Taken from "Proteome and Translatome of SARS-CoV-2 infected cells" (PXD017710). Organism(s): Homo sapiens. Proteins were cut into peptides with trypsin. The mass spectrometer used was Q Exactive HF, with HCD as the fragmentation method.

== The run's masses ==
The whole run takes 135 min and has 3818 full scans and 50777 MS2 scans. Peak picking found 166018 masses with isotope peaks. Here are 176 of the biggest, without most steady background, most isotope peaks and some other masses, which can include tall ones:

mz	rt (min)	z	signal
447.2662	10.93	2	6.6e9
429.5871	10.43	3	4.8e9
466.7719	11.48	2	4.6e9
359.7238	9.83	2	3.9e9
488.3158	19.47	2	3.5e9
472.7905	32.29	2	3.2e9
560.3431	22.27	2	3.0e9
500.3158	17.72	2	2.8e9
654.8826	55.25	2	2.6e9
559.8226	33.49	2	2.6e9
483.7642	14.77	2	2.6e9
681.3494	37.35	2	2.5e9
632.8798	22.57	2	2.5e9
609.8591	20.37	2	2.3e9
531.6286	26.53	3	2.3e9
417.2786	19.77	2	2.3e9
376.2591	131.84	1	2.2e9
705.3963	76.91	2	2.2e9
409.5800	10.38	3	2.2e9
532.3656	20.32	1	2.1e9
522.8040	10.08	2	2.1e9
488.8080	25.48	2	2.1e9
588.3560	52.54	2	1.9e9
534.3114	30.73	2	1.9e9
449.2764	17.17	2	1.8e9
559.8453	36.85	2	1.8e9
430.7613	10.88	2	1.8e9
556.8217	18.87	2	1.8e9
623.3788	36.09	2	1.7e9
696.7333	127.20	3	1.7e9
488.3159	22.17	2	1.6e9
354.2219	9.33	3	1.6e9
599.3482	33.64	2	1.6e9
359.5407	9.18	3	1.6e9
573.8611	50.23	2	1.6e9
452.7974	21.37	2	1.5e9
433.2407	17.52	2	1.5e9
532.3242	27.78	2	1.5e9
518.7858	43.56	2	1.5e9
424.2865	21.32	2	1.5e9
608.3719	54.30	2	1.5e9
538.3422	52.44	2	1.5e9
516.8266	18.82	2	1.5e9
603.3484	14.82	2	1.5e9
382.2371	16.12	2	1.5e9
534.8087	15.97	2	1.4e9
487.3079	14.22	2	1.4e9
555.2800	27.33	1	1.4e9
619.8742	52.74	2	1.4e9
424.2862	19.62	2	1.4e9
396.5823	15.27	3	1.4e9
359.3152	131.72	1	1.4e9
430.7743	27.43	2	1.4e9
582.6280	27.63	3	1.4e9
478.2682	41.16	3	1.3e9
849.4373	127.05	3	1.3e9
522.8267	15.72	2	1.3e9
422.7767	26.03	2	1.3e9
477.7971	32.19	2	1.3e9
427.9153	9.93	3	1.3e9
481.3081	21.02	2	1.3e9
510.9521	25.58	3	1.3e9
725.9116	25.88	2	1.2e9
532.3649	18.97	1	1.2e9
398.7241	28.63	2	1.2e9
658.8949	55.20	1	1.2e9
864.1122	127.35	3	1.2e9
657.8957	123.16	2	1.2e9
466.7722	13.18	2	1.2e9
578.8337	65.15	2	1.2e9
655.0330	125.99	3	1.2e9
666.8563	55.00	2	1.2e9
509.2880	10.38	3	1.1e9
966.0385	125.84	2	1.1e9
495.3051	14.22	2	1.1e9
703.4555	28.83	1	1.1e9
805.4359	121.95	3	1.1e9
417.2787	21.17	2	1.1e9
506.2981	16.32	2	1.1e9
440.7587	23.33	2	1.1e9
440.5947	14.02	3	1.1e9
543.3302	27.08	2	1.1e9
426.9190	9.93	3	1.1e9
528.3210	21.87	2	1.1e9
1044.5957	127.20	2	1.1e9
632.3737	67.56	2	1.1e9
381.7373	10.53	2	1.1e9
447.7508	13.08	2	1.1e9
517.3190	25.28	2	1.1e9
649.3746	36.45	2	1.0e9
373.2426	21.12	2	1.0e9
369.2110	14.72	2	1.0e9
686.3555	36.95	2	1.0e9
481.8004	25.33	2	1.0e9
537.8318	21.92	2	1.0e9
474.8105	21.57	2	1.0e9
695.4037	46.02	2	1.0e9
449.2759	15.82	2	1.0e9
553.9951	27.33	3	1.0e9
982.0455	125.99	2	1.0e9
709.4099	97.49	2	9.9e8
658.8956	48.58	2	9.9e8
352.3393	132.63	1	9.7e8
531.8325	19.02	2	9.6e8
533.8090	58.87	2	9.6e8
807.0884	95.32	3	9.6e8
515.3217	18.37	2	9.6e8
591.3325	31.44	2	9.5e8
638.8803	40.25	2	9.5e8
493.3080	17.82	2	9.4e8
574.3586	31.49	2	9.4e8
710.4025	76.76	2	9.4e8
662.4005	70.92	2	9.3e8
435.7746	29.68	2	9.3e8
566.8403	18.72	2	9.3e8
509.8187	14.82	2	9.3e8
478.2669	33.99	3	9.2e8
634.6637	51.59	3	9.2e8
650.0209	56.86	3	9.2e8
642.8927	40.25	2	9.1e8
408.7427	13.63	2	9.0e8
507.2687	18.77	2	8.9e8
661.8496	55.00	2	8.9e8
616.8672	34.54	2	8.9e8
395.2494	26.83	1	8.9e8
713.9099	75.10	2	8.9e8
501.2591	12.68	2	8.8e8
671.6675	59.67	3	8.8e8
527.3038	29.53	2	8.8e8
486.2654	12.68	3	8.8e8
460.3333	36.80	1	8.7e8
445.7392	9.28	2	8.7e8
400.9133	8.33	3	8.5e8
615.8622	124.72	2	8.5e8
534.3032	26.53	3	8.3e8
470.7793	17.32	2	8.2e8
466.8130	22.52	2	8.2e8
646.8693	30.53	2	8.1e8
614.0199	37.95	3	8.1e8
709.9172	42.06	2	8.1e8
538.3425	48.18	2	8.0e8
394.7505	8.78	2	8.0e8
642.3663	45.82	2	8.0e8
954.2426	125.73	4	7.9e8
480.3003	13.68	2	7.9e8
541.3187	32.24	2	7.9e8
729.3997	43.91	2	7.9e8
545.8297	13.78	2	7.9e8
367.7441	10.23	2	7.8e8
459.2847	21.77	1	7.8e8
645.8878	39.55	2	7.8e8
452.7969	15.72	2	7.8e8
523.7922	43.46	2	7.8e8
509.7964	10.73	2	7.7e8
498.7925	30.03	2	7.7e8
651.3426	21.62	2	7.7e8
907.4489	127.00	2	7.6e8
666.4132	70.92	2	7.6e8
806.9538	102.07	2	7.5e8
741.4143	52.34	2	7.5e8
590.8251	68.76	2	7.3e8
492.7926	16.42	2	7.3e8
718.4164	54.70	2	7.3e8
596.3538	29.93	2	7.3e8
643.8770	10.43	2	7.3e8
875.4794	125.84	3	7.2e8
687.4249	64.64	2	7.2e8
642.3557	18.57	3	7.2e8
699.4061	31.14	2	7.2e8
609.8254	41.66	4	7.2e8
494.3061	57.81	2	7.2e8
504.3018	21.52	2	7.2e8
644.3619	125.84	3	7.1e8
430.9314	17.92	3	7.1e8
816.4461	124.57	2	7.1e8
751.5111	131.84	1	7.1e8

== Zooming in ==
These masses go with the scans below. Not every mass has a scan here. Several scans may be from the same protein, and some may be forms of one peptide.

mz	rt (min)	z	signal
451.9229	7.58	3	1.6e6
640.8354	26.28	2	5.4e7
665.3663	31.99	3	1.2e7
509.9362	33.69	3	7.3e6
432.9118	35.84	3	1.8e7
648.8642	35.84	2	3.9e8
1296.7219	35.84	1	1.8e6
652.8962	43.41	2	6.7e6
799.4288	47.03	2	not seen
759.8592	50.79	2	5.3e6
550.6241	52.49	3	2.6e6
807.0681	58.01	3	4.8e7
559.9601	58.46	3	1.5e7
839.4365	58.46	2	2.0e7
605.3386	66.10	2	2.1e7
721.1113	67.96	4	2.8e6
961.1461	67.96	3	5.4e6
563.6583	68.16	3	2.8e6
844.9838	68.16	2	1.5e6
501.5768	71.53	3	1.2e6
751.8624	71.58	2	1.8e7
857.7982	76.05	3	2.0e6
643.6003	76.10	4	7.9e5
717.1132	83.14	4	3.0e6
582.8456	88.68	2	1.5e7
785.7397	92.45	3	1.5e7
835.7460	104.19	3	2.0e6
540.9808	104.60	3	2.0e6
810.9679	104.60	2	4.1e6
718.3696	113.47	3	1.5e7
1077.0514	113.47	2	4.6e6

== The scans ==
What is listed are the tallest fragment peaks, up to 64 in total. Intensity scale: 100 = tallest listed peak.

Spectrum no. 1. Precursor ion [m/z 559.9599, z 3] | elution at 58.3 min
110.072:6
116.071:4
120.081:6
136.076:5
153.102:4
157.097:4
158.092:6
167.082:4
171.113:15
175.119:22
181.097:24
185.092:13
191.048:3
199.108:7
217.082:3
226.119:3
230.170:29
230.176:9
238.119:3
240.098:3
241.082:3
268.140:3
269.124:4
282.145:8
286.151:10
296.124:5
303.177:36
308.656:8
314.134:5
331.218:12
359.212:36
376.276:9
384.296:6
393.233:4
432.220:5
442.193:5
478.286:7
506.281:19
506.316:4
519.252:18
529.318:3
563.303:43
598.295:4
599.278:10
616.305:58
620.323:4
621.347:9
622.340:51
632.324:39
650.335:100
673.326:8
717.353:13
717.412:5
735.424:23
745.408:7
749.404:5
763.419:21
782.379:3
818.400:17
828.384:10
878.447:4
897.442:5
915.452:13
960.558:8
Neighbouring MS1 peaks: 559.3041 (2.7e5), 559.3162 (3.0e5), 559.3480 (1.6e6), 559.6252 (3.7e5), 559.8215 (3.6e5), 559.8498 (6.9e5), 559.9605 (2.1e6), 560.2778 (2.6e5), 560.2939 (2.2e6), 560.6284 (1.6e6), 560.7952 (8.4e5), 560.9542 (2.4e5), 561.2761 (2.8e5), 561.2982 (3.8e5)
Proposed sequence: [+229.1629]-EFGSLPTTPSEQR
Conf.: 99%
Explained peaks:
120.08,imm(F)
157.10,internal PS-CO
158.09,y1-NH3
167.08,internal PS-H2O
171.11,internal PT-CO
175.12,y1
181.10,internal PT-H2O
185.09,internal PS
199.11,internal PT
217.08,internal SE
230.17,tag ion
286.15,y2-NH3
296.12,internal PSE-H2O
303.18,y2
308.66,y5^2+
314.13,internal PSE
331.22,a1
359.21,b1
432.22,y3
442.19,internal PSEQ
478.29,a2
506.28,b2
519.25,y4
563.30,b3
598.30,y5-H2O
599.28,y5-NH3
616.31,y5
622.34,a4
632.32,b4-H2O
650.34,b4
717.35,y6
735.42,a5
745.41,b5-H2O
763.42,b5
818.40,y7
897.44,y8-H2O
915.45,y8

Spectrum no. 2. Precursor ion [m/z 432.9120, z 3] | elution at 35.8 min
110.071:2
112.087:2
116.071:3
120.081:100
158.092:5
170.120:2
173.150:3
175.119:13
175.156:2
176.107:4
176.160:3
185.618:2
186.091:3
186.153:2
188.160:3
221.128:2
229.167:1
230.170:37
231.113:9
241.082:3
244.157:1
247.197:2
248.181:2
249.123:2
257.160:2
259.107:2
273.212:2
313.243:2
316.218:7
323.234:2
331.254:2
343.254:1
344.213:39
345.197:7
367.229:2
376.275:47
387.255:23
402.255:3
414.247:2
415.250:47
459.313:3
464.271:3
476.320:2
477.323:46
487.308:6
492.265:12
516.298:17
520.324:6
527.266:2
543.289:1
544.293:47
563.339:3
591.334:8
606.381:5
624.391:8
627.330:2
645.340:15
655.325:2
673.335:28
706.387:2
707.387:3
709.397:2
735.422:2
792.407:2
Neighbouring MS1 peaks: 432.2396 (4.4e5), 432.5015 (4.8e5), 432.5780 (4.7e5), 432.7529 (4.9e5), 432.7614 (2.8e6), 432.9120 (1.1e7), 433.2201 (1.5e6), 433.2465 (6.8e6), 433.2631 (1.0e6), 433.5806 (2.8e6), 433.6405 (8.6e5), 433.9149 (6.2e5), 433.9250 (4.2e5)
Proposed sequence: [+229.1629]-NAEEFTK[+229.1629]
Conf.: 99%
Explained peaks:
120.08,imm(F)
221.13,internal FT-CO
230.17,tag ion
231.11,internal FT-H2O
249.12,internal FT
316.22,a1
344.21,b1
376.28,y1
387.26,a2
415.25,b2
459.31,y2-H2O
477.32,y2
516.30,a3
527.27,b3-NH3
544.29,b3
606.38,y3-H2O
624.39,y3
645.34,a4
655.33,b4-H2O
673.34,b4
735.42,y4-H2O

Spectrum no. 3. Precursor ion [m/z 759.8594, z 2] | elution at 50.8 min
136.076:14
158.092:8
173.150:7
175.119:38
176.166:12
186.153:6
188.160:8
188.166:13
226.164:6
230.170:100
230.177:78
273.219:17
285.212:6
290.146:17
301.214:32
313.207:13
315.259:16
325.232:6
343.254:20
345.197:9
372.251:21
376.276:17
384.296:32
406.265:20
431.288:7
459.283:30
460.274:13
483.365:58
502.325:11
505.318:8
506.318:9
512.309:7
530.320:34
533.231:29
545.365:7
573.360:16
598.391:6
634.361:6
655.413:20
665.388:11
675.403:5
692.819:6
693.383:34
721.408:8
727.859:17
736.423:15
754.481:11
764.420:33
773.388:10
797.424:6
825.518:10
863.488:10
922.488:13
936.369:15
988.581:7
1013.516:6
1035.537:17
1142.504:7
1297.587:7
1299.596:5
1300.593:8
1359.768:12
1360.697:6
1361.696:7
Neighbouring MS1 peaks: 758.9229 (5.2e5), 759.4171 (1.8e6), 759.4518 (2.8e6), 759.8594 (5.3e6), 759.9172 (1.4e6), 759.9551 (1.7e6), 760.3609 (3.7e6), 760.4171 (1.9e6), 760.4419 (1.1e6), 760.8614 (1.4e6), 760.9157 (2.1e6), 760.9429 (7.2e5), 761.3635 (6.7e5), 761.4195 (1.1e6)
Proposed sequence: [+229.1629]-M[+15.9949]FLYADNEDR
Conf.: 90%
Explained peaks:
136.08,imm(Y)
158.09,y1-NH3
175.12,y1
230.17,tag ion
290.15,y2
460.27,b2-CH4SO
533.23,y4
573.36,b3-CH4SO
727.86,precursor-CH4SO^2+
736.42,b4-CH4SO
922.49,b6-CH4SO
1142.50,y9

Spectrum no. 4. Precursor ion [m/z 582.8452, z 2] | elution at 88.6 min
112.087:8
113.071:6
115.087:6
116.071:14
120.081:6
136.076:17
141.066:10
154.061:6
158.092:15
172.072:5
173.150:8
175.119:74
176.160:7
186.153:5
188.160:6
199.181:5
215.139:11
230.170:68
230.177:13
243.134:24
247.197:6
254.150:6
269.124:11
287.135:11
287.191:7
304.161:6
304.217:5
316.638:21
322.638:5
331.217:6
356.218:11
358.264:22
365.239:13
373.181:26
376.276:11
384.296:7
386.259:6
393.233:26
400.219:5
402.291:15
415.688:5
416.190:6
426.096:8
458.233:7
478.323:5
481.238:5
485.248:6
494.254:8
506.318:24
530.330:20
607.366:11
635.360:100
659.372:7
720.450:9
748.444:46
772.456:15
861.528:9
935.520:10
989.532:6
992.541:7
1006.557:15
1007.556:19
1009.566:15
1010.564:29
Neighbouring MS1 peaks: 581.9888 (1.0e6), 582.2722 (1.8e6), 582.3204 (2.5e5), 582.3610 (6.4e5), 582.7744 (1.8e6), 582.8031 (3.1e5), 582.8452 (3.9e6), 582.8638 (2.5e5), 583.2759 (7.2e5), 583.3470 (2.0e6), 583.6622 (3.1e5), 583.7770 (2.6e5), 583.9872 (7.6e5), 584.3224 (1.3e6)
Proposed sequence: [+229.1629]-YLELLER
Conf.: 99%
Explained peaks:
112.09,imm(R-NH3)
136.08,imm(Y)
158.09,y1-NH3
175.12,y1
215.14,internal LE-CO
230.17,tag ion
243.13,internal LE
287.14,y2-NH3
304.16,y2
356.22,internal LEL
365.24,a1
393.23,b1
400.22,y3-NH3
478.32,a2
506.32,b2
530.33,y4
607.37,a3
635.36,b3
659.37,y5
720.45,a4
748.44,b4
772.46,y6
861.53,b5

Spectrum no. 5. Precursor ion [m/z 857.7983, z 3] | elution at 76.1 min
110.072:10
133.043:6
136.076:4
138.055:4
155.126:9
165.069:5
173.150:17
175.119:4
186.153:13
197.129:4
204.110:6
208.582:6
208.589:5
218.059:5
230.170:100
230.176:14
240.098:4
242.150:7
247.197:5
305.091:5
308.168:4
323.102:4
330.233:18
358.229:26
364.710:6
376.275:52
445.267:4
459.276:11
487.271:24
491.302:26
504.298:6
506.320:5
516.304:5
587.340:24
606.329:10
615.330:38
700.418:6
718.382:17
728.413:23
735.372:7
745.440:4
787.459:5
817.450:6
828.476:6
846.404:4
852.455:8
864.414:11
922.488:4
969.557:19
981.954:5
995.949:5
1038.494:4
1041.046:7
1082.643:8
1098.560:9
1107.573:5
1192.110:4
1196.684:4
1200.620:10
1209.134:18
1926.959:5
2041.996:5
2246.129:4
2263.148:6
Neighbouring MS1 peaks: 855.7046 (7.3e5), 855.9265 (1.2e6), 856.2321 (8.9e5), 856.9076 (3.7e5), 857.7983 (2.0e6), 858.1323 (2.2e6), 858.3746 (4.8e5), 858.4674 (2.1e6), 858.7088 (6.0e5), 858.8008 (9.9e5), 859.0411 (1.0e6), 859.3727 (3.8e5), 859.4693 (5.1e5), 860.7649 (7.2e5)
Proposed sequence: [+229.1629]-QEQLQLINNQLREEDDK[+229.1629]
Conf.: 99%
Explained peaks:
230.17,tag ion
242.15,internal QL
330.23,a1
358.23,b1
376.28,y1
459.28,a2
487.27,b2
491.30,y2
587.34,a3
606.33,y3
615.33,b3
700.42,a4
728.41,b4
735.37,y4
846.40,y5-H2O
864.41,y5
922.49,y13^2+
969.56,b6
1041.05,b15^2+
1082.64,b7
1098.56,b16^2+
1107.57,y16^2+
1196.68,b8

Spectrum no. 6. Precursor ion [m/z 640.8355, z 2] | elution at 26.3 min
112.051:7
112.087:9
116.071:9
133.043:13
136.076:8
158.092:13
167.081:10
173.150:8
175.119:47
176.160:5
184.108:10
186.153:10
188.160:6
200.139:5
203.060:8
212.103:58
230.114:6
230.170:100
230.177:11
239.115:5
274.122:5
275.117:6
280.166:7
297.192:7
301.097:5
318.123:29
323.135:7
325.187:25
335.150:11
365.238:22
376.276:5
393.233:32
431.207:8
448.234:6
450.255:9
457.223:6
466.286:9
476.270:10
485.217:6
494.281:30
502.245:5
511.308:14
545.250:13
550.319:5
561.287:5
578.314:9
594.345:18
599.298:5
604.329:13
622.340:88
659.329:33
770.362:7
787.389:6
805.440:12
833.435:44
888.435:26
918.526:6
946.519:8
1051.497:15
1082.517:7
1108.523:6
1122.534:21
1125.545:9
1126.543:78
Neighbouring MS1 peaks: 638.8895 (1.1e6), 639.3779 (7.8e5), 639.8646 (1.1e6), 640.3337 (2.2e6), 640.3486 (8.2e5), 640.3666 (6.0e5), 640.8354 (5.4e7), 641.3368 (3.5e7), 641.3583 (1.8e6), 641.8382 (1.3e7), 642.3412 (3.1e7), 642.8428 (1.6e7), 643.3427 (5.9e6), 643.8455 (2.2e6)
Proposed sequence: [+229.1629]-YTQPNIC[+57.0215]R
Conf.: 99%
Explained peaks:
112.09,imm(R-NH3)
133.04,imm(C(cam))
136.08,imm(Y)
158.09,y1-NH3
175.12,y1
184.11,internal PN-CO
212.10,internal PN
230.11,internal TQ
230.17,tag ion
274.12,internal IC[+57.0215]
318.12,y2-NH3
325.19,internal PNI
335.15,y2
365.24,a1
393.23,b1
431.21,y3-NH3
448.23,y3
466.29,a2
476.27,b2-H2O
485.22,internal PNIC[+57.0215]
494.28,b2
545.25,y4-NH3
594.35,a3
604.33,b3-H2O
622.34,b3
659.33,y5
770.36,y6-NH3
787.39,y6
805.44,a5
833.44,b5
888.44,y7
918.53,a6
946.52,b6

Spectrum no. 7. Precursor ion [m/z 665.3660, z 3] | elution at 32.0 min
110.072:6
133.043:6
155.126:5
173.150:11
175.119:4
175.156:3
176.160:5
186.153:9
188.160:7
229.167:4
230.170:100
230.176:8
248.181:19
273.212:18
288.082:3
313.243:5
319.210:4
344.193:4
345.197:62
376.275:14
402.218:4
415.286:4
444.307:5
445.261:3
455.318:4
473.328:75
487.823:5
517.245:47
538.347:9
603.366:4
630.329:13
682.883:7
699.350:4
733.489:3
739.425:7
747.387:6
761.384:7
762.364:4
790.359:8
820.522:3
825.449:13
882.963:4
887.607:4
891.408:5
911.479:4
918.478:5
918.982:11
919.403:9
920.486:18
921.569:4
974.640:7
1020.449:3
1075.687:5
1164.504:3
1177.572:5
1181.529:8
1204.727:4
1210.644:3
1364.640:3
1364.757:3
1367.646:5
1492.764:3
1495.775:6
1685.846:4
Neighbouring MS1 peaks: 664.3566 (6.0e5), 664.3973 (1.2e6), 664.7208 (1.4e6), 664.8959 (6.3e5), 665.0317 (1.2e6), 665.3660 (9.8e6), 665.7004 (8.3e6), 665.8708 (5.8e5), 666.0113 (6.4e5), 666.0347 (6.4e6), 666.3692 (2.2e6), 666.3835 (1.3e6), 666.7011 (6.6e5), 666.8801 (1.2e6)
Proposed sequence: [+229.1629]-N[+0.9840]GDIC[+57.0215]ETSGK[+229.1629]PK[+229.1629]
Conf.: 99%
Explained peaks:
133.04,imm(C(cam))
230.17,tag ion
345.20,b1
376.28,y1
402.22,b2
415.29,internal GK[+229.1629]
444.31,y4^2+
455.32,y2-H2O
473.33,y2
487.82,y5^2+
517.25,b3
538.35,y6^2+
603.37,internal TSGK[+229.1629]
630.33,b4
682.88,y8^2+
739.43,y9^2+
761.38,b10^2+
762.36,a5
790.36,b5
825.45,y11^2+
887.61,y4
891.41,a6
919.40,b6
974.64,y5
1020.45,b7
1075.69,y6
1164.50,b9
1204.73,y7
1364.76,y8

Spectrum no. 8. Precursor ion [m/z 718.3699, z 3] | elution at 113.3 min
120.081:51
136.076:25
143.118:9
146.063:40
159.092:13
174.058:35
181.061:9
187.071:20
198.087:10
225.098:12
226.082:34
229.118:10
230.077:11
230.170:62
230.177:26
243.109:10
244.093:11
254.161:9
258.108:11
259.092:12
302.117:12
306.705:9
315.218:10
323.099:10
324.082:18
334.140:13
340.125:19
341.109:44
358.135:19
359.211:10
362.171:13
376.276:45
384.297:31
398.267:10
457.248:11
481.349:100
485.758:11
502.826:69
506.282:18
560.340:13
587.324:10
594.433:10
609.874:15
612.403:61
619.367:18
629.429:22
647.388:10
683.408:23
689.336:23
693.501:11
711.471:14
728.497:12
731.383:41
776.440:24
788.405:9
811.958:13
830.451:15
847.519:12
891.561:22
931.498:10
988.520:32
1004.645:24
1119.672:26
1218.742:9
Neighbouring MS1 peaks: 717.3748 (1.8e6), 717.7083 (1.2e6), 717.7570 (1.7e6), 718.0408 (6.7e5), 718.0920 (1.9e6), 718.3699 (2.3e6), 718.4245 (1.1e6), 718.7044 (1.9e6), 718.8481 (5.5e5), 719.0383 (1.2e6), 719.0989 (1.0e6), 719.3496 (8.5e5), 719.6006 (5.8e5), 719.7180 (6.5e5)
Proposed sequence: [+42.0106]-MQNDAGEFVDLYVPRK[+229.1629]
Conf.: 99%
Explained peaks:
120.08,imm(F)
136.08,imm(Y)
146.06,a1
174.06,b1
187.07,internal DA
229.12,internal DL
230.08,internal ND
230.17,tag ion
243.11,internal QN
244.09,internal DAG
254.16,internal PR
258.11,internal AGE
302.12,b2
306.71,y3-NH3^2+
315.22,y3^2+
334.14,internal GEF
358.14,internal QND
362.17,internal FVD
376.28,y1
502.83,y6^2+
560.34,y7^2+
609.87,y8^2+
612.40,y3-NH3
629.43,y3
683.41,y9^2+
711.47,y4-NH3
728.50,y4
776.44,y11^2+
811.96,y12^2+
891.56,y5
1004.65,y6
1119.67,y7
1218.74,y8

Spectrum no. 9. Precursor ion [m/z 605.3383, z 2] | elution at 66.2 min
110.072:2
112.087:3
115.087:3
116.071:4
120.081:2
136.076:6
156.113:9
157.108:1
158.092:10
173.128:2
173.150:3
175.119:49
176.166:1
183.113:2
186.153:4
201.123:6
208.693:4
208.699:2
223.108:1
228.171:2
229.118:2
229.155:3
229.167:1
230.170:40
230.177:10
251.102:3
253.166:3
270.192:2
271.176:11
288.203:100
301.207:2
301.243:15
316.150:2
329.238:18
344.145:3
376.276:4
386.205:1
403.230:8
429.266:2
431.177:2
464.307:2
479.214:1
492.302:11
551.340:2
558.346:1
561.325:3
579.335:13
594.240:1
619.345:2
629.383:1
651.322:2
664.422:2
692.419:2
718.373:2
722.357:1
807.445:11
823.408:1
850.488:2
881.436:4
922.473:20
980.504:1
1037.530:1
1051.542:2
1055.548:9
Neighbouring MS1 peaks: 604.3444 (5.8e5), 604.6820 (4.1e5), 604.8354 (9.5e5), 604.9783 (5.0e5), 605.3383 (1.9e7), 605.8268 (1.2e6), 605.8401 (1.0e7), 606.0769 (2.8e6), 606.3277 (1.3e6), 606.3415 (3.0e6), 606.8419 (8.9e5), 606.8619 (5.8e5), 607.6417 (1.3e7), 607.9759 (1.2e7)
Proposed sequence: [+229.1629]-VYSLDDIR
Conf.: 99%
Explained peaks:
112.09,imm(R-NH3)
136.08,imm(Y)
157.11,y1-H2O
158.09,y1-NH3
173.13,internal SL-CO
175.12,y1
183.11,internal SL-H2O
201.12,internal SL
223.11,internal YS-CO
229.12,internal LD
230.17,tag ion
251.10,internal YS
270.19,y2-H2O
271.18,y2-NH3
288.20,y2
301.24,a1
316.15,internal SLD
329.24,b1
344.15,internal LDD
386.21,y3-NH3
403.23,y3
431.18,internal SLDD
464.31,a2
479.21,internal YSLD
492.30,b2
551.34,a3
561.33,b3-H2O
579.34,b3
664.42,a4
692.42,b4
718.37,y6
807.45,b5
881.44,y7
922.47,b6

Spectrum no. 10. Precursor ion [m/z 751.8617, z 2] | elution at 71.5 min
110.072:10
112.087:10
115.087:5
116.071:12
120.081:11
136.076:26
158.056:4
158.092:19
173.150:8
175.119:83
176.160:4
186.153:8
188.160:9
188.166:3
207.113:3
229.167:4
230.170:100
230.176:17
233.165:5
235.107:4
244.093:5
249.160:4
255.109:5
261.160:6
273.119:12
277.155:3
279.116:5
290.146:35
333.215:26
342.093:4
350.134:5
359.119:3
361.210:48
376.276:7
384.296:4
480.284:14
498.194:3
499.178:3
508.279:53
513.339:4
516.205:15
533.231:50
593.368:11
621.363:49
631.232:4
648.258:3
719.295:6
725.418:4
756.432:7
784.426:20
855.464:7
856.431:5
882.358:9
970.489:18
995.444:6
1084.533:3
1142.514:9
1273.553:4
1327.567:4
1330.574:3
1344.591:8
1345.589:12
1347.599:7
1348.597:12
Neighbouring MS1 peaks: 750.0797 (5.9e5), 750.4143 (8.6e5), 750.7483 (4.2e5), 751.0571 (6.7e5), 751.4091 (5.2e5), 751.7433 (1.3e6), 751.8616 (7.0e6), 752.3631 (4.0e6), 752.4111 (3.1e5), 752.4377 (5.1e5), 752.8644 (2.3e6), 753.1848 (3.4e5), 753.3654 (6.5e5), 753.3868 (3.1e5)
Against scan 3, this peptide measures about 16.00 Da lighter. Recurring here: that scan's y1, y2, y4 and y9.
Proposed sequence: [+229.1629]-MFLYADNEDR
Conf.: 99%
Explained peaks:
112.09,imm(R-NH3)
120.08,imm(F)
136.08,imm(Y)
158.09,y1-NH3
175.12,y1
207.11,internal YA-CO
230.17,tag ion
233.17,internal FL-CO
235.11,internal YA
244.09,internal NE
249.16,internal LY-CO
261.16,internal FL
273.12,y2-NH3
277.16,internal LY
290.15,y2
333.22,a1
350.13,internal YAD
359.12,internal DNE
361.21,b1
480.28,a2
508.28,b2
516.21,y4-NH3
533.23,y4
593.37,a3
621.36,b3
631.23,y5-NH3
648.26,y5
719.30,y6
756.43,a4
784.43,b4
855.46,b5
882.36,y7
970.49,b6
995.44,y8
1084.53,b7
1142.51,y9

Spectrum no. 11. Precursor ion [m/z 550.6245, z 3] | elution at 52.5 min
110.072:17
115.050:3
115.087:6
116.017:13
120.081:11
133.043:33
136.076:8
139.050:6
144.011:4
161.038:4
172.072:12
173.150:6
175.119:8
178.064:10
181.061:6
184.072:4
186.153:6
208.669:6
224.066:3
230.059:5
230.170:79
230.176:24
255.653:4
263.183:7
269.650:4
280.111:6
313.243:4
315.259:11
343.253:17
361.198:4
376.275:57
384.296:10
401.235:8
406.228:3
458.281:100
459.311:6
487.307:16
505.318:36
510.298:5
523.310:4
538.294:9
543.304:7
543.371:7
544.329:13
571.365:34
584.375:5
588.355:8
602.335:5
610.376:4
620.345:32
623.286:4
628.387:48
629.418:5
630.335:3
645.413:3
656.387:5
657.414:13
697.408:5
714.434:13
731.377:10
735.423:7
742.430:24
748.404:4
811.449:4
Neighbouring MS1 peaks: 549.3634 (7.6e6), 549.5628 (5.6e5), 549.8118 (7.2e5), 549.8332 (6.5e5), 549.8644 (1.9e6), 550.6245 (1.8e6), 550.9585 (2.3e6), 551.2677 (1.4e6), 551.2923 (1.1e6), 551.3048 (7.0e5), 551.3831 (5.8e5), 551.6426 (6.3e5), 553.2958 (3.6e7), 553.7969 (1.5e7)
Proposed sequence: [+229.1629]-IDLGNC[+57.0215]QDEK[+229.1629]
Conf.: 99%
Explained peaks:
133.04,imm(C(cam))
172.07,internal GN
230.17,tag ion
315.26,a1
343.25,b1
376.28,y1
458.28,b2
487.31,y2-H2O
505.32,y2
543.37,a3
571.37,b3
602.34,y3-H2O
610.38,b4-H2O
620.35,y3
628.39,b4
714.43,a5
731.38,y4-NH3
742.43,b5
748.40,y4

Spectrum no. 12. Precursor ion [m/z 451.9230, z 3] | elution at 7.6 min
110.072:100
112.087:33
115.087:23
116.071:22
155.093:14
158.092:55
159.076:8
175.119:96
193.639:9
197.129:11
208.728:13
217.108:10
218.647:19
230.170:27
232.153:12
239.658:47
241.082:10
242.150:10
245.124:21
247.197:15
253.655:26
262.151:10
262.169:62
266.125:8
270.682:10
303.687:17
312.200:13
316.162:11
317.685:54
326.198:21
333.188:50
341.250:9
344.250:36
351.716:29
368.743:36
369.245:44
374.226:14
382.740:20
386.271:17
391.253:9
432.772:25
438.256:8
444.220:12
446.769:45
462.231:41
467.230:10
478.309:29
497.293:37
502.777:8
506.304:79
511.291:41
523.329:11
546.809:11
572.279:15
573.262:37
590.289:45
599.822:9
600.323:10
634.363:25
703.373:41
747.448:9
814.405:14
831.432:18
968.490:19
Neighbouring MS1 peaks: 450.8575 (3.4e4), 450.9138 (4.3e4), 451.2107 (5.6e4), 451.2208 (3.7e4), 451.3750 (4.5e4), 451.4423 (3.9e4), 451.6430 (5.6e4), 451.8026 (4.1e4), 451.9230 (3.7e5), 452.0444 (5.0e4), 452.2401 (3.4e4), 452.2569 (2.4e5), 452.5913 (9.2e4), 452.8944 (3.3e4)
Proposed sequence: [+229.1629]-RHQLQEASR
Conf.: 99%
Explained peaks:
110.07,imm(H)
112.09,imm(R-NH3)
158.09,y1-NH3
159.08,internal AS
175.12,y1
193.64,b1^2+
230.17,tag ion
242.15,internal QL
245.12,y2-NH3
253.66,b2-NH3^2+
262.15,y2
262.17,b2^2+
266.13,internal HQ
316.16,y3-NH3
317.69,b3-NH3^2+
326.20,b3^2+
333.19,y3
374.23,b4-NH3^2+
382.74,b4^2+
386.27,b1
438.26,b5-NH3^2+
444.22,y4-H2O
446.77,b5^2+
462.23,y4
502.78,b6-NH3^2+
506.30,b2-NH3
511.29,b6^2+
523.33,b2
546.81,b7^2+
572.28,y5-H2O
573.26,y5-NH3
590.29,y5
634.36,b3-NH3
703.37,y6
747.45,b4-NH3
814.41,y7-NH3
831.43,y7
968.49,y8

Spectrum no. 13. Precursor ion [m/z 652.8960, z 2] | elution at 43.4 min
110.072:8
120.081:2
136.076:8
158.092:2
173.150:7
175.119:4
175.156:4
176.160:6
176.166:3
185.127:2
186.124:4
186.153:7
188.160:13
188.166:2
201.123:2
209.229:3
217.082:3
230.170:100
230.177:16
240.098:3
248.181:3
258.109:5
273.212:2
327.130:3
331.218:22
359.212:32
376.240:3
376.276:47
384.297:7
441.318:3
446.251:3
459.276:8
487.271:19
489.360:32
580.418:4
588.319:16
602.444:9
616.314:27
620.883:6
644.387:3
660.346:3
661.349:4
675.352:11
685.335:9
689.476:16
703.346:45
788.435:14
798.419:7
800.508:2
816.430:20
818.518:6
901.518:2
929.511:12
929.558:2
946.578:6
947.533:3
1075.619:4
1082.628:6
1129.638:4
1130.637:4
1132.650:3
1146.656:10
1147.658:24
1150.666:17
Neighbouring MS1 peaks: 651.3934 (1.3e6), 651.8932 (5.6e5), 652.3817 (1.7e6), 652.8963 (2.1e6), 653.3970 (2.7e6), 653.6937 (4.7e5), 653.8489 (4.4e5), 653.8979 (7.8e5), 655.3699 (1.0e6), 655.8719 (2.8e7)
Proposed sequence: [+229.1629]-EQESILK[+229.1629]
Conf.: 50%
Not ruled out: [+229.1629]-EQESLIK[+229.1629] (prob. 50%)
Explained peaks, assuming the first:
201.12,internal SI
217.08,internal ES
230.17,tag ion
240.10,internal QE-H2O
258.11,internal QE
331.22,a1
359.21,b1
376.28,y1
459.28,a2
487.27,b2
489.36,y2
588.32,a3
602.44,y3
616.31,b3
644.39,precursor-NH3^2+
675.35,a4
685.34,b4-H2O
689.48,y4
703.35,b4
788.44,a5
798.42,b5-H2O
800.51,y5-H2O
816.43,b5
818.52,y5
901.52,a6
929.51,b6
929.56,y6-NH3
946.58,y6

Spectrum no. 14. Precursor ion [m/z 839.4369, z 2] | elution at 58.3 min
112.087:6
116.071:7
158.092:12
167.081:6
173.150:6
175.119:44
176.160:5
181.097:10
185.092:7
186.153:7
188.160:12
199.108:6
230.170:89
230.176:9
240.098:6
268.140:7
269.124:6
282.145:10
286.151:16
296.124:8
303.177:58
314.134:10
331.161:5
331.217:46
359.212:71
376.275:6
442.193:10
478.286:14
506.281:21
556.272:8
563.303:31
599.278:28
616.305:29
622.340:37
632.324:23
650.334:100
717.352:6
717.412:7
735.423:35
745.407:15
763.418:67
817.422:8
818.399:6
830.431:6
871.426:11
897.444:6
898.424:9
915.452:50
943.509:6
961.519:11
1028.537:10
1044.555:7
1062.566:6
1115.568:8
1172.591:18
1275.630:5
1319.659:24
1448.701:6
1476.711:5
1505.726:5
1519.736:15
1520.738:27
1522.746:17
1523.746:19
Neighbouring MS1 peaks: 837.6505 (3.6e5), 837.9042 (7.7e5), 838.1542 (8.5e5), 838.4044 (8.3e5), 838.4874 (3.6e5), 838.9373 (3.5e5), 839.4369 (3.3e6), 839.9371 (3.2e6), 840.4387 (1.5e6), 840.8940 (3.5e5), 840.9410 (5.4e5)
The same neutral mass as scan 1, at another charge and at about the same time. The peaks in common include that scan's b4, b5, y1, y2, y5, y6, y7 and y8.
Proposed sequence: [+229.1629]-EFGSLPTTPSEQR
Conf.: 99%
Explained peaks:
112.09,imm(R-NH3)
158.09,y1-NH3
167.08,internal PS-H2O
175.12,y1
181.10,internal PT-H2O
185.09,internal PS
199.11,internal PT
230.17,tag ion
286.15,y2-NH3
296.12,internal PSE-H2O
303.18,y2
314.13,internal PSE
331.22,a1
359.21,b1
442.19,internal PSEQ
478.29,a2
506.28,b2
563.30,b3
599.28,y5-NH3
616.31,y5
622.34,a4
632.32,b4-H2O
650.33,b4
717.35,y6
735.42,a5
745.41,b5-H2O
763.42,b5
818.40,y7
830.43,precursor-H2O^2+
897.44,y8-H2O
898.42,y8-NH3
915.45,y8
943.51,b7-H2O
961.52,b7
1028.54,y9
1044.56,b8-H2O
1062.57,b8
1115.57,y10
1172.59,y11
1319.66,y12

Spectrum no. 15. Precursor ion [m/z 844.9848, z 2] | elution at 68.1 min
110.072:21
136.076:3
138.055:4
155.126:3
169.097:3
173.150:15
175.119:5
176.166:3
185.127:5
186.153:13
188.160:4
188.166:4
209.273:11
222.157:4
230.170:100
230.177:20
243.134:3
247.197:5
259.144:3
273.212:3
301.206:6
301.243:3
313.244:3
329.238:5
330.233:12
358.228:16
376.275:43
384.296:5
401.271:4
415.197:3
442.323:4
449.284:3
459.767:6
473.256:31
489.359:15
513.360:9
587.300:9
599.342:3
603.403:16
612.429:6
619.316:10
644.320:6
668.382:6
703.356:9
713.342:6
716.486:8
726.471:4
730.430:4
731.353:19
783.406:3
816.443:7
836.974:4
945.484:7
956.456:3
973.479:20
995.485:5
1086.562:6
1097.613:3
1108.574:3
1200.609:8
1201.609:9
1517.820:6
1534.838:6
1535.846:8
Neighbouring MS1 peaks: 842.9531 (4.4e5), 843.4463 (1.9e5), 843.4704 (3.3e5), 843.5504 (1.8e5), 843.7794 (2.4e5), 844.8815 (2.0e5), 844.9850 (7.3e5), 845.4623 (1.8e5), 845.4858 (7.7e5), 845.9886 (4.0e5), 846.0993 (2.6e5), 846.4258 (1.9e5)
Proposed sequence: [+229.1629]-QDNGSIEINIK[+229.1629]
Conf.: 99%
Explained peaks:
230.17,tag ion
330.23,a1
358.23,b1
376.28,y1
473.26,b2
489.36,y2
587.30,b3
603.40,y3
644.32,b4
703.36,a5
713.34,b5-H2O
716.49,y4
731.35,b5
945.48,a7
956.46,b7-NH3
973.48,b7
1086.56,b8
1200.61,b9
1201.61,b9 isotope

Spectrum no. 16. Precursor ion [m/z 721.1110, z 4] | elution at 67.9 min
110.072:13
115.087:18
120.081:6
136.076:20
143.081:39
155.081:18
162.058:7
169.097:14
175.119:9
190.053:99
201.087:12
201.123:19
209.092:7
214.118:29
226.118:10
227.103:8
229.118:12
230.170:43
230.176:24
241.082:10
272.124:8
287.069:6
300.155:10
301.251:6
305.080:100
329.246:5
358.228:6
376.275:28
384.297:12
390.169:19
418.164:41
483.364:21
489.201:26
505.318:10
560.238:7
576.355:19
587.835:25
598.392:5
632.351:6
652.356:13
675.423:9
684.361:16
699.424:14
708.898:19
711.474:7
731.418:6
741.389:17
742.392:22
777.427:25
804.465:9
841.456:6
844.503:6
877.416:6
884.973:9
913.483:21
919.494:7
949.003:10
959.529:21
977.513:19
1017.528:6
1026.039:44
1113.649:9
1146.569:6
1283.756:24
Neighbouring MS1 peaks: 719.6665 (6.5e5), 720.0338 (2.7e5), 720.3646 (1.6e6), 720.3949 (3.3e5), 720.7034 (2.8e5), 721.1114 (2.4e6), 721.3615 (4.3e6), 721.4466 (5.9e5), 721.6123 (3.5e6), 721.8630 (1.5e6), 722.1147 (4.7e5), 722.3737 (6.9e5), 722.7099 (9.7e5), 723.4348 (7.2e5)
Proposed sequence: [+42.0106]-M[+15.9949]DLAAAAEPGAGSQHLEVRDEVAEK[+229.1629]
Conf.: 99%
Explained peaks:
110.07,imm(H)
115.09,internal AA-CO
143.08,internal AA
155.08,internal PG
162.06,a1
190.05,b1
201.09,internal AE
201.12,internal DL-CO
209.09,internal EP-H2O
214.12,internal AAA
226.12,internal PGA
227.10,internal EP
229.12,internal DL
230.17,tag ion
241.08,b2-CH4SO
272.12,internal AAE
287.07,b2-H2O
300.16,internal DLA
305.08,b2
376.28,y1
390.17,a3
418.16,b3
489.20,b4
505.32,y2
560.24,b5
576.36,y3
587.84,y8^2+
652.36,y9^2+
675.42,y4
684.36,y17^3+
708.90,y10^2+
777.43,y11^2+
804.47,y5
841.46,y12^2+
884.97,y13^2+
913.48,y14^2+
919.49,y6
949.00,y15^2+
977.51,y16^2+
1017.53,y17-NH3^2+
1026.04,y17^2+

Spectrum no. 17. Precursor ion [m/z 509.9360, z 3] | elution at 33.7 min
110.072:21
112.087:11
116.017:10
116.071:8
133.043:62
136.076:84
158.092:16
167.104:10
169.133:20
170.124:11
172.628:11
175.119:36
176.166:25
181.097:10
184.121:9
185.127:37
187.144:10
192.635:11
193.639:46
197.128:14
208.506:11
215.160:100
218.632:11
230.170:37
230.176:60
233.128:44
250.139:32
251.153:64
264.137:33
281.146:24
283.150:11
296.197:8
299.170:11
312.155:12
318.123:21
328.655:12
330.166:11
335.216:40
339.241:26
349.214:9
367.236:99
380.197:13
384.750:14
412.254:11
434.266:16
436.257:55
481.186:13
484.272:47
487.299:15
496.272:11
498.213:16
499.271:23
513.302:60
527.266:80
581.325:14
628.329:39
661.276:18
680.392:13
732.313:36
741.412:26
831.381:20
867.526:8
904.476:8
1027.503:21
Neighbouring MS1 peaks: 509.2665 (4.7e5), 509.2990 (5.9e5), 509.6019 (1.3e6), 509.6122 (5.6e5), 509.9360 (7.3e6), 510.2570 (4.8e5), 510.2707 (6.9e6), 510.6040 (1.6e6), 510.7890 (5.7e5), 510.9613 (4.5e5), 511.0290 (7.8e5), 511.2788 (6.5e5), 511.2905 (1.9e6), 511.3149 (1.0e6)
Proposed sequence: [+229.1629]-RDPVVAYYC[+57.0215]R
Conf.: 99%
Explained peaks:
112.09,imm(R-NH3)
133.04,imm(C(cam))
136.08,imm(Y)
158.09,y1-NH3
175.12,y1
193.64,b1^2+
230.17,tag ion
251.15,b2^2+
296.20,internal PVV
312.16,internal DPV
318.12,y2-NH3
349.21,b4^2+
367.24,internal PVVA
434.27,b6^2+
481.19,y3-NH3
484.27,b2-NH3
498.21,y3
581.33,b3-NH3
661.28,y4
680.39,b4-NH3
732.31,y5
831.38,y6
867.53,b6
1027.50,y8

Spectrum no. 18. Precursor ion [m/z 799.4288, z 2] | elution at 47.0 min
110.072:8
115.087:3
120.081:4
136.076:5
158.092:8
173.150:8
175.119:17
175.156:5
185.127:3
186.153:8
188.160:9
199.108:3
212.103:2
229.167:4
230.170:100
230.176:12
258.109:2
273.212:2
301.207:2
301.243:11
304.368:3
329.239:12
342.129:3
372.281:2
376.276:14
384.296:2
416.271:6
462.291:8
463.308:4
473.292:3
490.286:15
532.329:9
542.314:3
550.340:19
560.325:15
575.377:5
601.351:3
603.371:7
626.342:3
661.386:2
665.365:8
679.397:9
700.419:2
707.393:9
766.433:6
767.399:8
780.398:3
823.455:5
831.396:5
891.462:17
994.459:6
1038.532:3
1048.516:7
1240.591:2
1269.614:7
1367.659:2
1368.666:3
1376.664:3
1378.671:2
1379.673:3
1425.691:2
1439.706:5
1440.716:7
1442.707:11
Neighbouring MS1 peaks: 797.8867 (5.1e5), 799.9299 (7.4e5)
Proposed sequence: [+229.1629]-VSGSFPEDSSK[+229.1629]
Conf.: 99%
Explained peaks:
120.08,imm(F)
230.17,tag ion
301.24,a1
329.24,b1
342.13,internal PED
376.28,y1
416.27,b2
463.31,y2
473.29,b3
532.33,y3-H2O
542.31,b4-H2O
550.34,y3
560.33,b4
665.37,y4
679.40,a5
707.39,b5
891.46,y6
1038.53,y7
1048.52,b8
1269.61,y10

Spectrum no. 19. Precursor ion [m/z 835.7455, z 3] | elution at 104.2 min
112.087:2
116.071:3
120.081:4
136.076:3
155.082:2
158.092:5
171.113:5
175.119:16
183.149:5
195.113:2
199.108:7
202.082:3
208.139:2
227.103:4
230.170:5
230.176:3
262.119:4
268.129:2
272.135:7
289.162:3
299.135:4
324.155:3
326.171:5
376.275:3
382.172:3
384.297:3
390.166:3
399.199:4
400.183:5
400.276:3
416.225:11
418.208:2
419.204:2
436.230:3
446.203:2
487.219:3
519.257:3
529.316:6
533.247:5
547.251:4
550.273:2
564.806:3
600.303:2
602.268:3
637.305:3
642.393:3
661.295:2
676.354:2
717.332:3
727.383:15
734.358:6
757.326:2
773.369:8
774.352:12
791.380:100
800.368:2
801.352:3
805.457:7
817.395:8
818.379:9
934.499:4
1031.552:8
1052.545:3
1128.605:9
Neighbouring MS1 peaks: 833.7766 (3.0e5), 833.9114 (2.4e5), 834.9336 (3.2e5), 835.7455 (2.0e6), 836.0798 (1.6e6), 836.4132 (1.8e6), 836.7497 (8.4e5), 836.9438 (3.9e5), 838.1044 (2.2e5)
Proposed sequence: [+229.1629]-GLEM[+15.9949]DPIDC[+57.0215]TPPEYILPGSR
Conf.: 99%
Explained peaks:
112.09,imm(R-NH3)
136.08,imm(Y)
155.08,internal PG
158.09,y1-NH3
171.11,internal TP-CO
175.12,y1
195.11,internal PP
199.11,internal TP
227.10,internal PE
230.17,tag ion
324.16,internal PPE
326.17,internal DPI
390.17,internal PEY
399.20,y4-NH3
400.28,b2
416.23,y4
487.22,internal PPEY
529.32,b3
564.81,y10^2+
600.30,internal PPEYI
642.39,y6
676.35,b4
727.38,b5-CH4SO
773.37,b5-H2O
791.38,b5
805.46,y7
934.50,y8
1031.55,y9
1052.55,b8-CH4SO
1128.61,y10

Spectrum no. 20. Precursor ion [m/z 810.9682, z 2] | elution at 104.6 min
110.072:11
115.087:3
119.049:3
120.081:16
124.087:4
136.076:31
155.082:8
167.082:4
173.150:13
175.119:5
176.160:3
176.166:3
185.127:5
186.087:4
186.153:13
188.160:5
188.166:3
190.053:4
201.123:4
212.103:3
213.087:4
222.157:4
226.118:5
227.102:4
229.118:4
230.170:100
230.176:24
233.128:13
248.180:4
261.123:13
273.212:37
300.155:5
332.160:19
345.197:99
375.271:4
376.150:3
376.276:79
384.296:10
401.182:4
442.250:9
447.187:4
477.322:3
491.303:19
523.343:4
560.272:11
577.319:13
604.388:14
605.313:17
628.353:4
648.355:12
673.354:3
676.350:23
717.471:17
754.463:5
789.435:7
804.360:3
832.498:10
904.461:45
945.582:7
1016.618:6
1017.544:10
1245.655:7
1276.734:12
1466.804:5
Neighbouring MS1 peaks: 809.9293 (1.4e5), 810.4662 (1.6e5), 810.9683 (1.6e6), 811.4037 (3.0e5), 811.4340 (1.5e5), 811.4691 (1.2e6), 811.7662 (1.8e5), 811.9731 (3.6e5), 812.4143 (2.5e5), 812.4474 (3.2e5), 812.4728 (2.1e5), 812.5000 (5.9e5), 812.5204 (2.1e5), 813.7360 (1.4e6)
Proposed sequence: [+229.1629]-DPYALDLIDK[+229.1629]
Conf.: 99%
Explained peaks:
136.08,imm(Y)
185.13,internal AL
201.12,internal LD-CO
229.12,internal LD
230.17,tag ion
233.13,internal PY-CO
261.12,internal PY
300.16,internal ALD
332.16,internal PYA
345.20,b1
376.28,y1
442.25,b2
491.30,y2
560.27,internal PYALD
577.32,a3
604.39,y3
605.31,b3
648.36,a4
673.35,internal PYALDL
676.35,b4
717.47,y4
789.44,b5
832.50,y5
904.46,b6
945.58,y6
1016.62,y7
1017.54,b7
1245.66,b9
1276.73,y9

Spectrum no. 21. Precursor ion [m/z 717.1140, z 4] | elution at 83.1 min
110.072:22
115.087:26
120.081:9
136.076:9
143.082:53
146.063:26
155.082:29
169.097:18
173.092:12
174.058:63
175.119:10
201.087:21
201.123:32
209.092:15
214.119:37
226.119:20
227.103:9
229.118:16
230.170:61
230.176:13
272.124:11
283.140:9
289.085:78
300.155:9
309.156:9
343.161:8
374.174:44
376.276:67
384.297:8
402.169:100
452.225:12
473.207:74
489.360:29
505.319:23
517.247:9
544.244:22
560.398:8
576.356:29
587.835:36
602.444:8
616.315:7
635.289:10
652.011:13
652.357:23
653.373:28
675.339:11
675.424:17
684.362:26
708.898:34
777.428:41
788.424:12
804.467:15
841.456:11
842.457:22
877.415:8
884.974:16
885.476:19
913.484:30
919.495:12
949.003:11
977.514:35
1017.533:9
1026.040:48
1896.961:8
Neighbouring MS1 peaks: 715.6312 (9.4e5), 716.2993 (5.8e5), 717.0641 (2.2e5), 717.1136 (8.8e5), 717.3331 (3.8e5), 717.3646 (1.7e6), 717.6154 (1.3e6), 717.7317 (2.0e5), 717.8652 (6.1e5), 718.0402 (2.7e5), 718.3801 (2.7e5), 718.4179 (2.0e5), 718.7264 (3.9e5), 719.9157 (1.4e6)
Against scan 16, this peptide measures about 15.99 Da lighter. Shared peaks include that scan's y11^2+, y12^2+, y13^2+, y14^2+, y15^2+, y16^2+, y17^2+ and y17^3+. Shifted by that mass: scan 16's b2 to 289.09, b3 to 402.17, b4 to 473.21, b5 to 544.24.
Proposed sequence: [+42.0106]-MDLAAAAEPGAGSQHLEVRDEVAEK[+229.1629]
Conf.: 99%
Explained peaks:
110.07,imm(H)
115.09,internal AA-CO
143.08,internal AA
146.06,a1
155.08,internal PG
173.09,internal AE-CO
174.06,b1
201.09,internal AE
201.12,internal DL-CO
209.09,internal EP-H2O
214.12,internal AAA
226.12,internal PGA
227.10,internal EP
229.12,internal DL
230.17,tag ion
272.12,internal AAE
283.14,internal PGAG
289.09,b2
300.16,internal DLA
343.16,internal AAAE
374.17,a3
376.28,y1
402.17,b3
473.21,b4
505.32,y2
544.24,b5
576.36,y3
587.84,y8^2+
652.01,y16^3+
652.36,y9^2+
675.42,y4
684.36,y17^3+
708.90,y10^2+
777.43,y11^2+
804.47,y5
841.46,y12^2+
884.97,y13^2+
885.48,y13^2+ isotope
913.48,y14^2+
919.50,y6
949.00,y15^2+
977.51,y16^2+
1017.53,y17-NH3^2+
1026.04,y17^2+

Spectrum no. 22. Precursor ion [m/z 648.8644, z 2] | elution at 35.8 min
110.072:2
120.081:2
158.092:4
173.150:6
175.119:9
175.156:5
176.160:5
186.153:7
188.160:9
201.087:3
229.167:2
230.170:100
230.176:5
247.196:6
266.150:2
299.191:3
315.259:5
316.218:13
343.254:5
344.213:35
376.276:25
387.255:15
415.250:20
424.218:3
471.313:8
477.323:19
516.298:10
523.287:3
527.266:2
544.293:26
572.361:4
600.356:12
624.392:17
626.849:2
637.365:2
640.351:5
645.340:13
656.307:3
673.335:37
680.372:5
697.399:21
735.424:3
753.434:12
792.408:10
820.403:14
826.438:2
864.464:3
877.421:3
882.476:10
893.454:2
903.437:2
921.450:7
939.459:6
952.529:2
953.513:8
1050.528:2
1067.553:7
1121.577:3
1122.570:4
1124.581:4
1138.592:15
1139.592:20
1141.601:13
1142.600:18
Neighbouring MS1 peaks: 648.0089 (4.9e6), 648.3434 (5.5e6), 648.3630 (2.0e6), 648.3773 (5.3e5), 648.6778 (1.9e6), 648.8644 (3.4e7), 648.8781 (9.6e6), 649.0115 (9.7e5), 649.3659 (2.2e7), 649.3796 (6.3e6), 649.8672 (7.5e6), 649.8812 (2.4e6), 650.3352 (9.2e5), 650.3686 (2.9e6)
The same neutral mass as scan 2, at another charge and at about the same time. The peaks in common include scan 2's b1, b2, b3, b4, y1, y2 and y3.
Proposed sequence: [+229.1629]-NAEEFTK[+229.1629]
Conf.: 99%
Explained peaks:
120.08,imm(F)
201.09,internal AE
230.17,tag ion
316.22,a1
344.21,b1
376.28,y1
387.26,a2
415.25,b2
477.32,y2
516.30,a3
527.27,b3-NH3
544.29,b3
624.39,y3
640.35,precursor-NH3^2+
645.34,a4
656.31,b4-NH3
673.34,b4
735.42,y4-H2O
753.43,y4
792.41,a5
820.40,b5
864.46,y5-H2O
882.48,y5
893.45,a6
903.44,b6-H2O
921.45,b6
953.51,y6

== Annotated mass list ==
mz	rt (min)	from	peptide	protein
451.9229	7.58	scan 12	[+229.1629]-RHQLQEASR	CLUH
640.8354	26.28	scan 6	[+229.1629]-YTQPNIC[+57.0215]R	MCM6
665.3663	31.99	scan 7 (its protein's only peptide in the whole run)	[+229.1629]-N[+0.9840]GDIC[+57.0215]ETSGK[+229.1629]PK[+229.1629]	SMN1 (rests on one peptide)
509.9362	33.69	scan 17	[+229.1629]-RDPVVAYYC[+57.0215]R	VTA1
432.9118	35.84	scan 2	[+229.1629]-NAEEFTK[+229.1629]	UBE2L3 (or a close relative)
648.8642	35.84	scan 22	[+229.1629]-NAEEFTK[+229.1629]	UBE2L3 (or a close relative)
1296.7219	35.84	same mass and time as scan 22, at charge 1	[+229.1629]-NAEEFTK[+229.1629]	UBE2L3 (or a close relative)
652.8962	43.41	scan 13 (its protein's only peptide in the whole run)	[+229.1629]-EQESILK[+229.1629] (I or L uncertain)	SLC35F5 (or a close relative) (rests on one peptide)
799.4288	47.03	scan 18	[+229.1629]-VSGSFPEDSSK[+229.1629]	STX7
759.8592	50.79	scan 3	[+229.1629]-M[+15.9949]FLYADNEDR	VTA1
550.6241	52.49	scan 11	[+229.1629]-IDLGNC[+57.0215]QDEK[+229.1629]	LIMCH1
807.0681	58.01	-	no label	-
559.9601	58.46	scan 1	[+229.1629]-EFGSLPTTPSEQR	STX7
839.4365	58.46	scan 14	[+229.1629]-EFGSLPTTPSEQR	STX7
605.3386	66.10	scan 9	[+229.1629]-VYSLDDIR	MCM6
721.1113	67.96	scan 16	[+42.0106]-M[+15.9949]DLAAAAEPGAGSQHLEVRDEVAEK[+229.1629]	MCM6
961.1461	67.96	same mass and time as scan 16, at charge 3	[+42.0106]-M[+15.9949]DLAAAAEPGAGSQHLEVRDEVAEK[+229.1629]	MCM6
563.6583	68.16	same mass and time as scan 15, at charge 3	[+229.1629]-QDNGSIEINIK[+229.1629]	LIMCH1
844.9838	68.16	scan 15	[+229.1629]-QDNGSIEINIK[+229.1629]	LIMCH1
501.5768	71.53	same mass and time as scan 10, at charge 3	[+229.1629]-MFLYADNEDR	VTA1
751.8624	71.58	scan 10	[+229.1629]-MFLYADNEDR	VTA1
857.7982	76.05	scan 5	[+229.1629]-QEQLQLINNQLREEDDK[+229.1629]	LIMCH1
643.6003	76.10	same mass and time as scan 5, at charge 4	[+229.1629]-QEQLQLINNQLREEDDK[+229.1629]	LIMCH1
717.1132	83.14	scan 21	[+42.0106]-MDLAAAAEPGAGSQHLEVRDEVAEK[+229.1629]	MCM6
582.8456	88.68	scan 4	[+229.1629]-YLELLER	CLUH
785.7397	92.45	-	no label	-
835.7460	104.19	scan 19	[+229.1629]-GLEM[+15.9949]DPIDC[+57.0215]TPPEYILPGSR	CLUH
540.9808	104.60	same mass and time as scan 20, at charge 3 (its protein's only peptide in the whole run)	[+229.1629]-DPYALDLIDK[+229.1629]	CDK9 (rests on one peptide)
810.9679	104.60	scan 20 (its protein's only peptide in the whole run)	[+229.1629]-DPYALDLIDK[+229.1629]	CDK9 (rests on one peptide)
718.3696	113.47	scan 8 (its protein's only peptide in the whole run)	[+42.0106]-MQNDAGEFVDLYVPRK[+229.1629]	RPS21 (rests on one peptide)
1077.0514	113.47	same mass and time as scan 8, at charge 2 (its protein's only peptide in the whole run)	[+42.0106]-MQNDAGEFVDLYVPRK[+229.1629]	RPS21 (rests on one peptide)

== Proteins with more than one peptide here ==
- Scans 1, 14 and 18: 2 peptides of Syntaxin-7 (STX7, O15400). These scans cover residues 72-84 and 128-138 of its 261 residues.
- Scans 3, 10 and 17: 2 peptides of Vacuolar protein sorting-associated protein VTA1 homolog (VTA1, Q9NP79). These scans cover residues 30-39 and 97-106 of its 307 residues.
- Scans 4, 12 and 19: 3 peptides of Clustered mitochondria protein homolog (CLUH, O75153). These scans cover residues 176-195, 517-523 and 1263-1271 of its 1309 residues.
- Scans 5, 11 and 15: 3 peptides of LIM and calponin homology domains-containing protein 1 (LIMCH1, Q9UPQ0). These scans cover residues 347-363, 607-617 and 858-867 of its 1083 residues.
- Scans 6, 9, 16 and 21: 3 peptides of DNA replication licensing factor MCM6 (MCM6, Q14566). These scans cover residues 1-25, 174-181 and 566-573 of its 821 residues.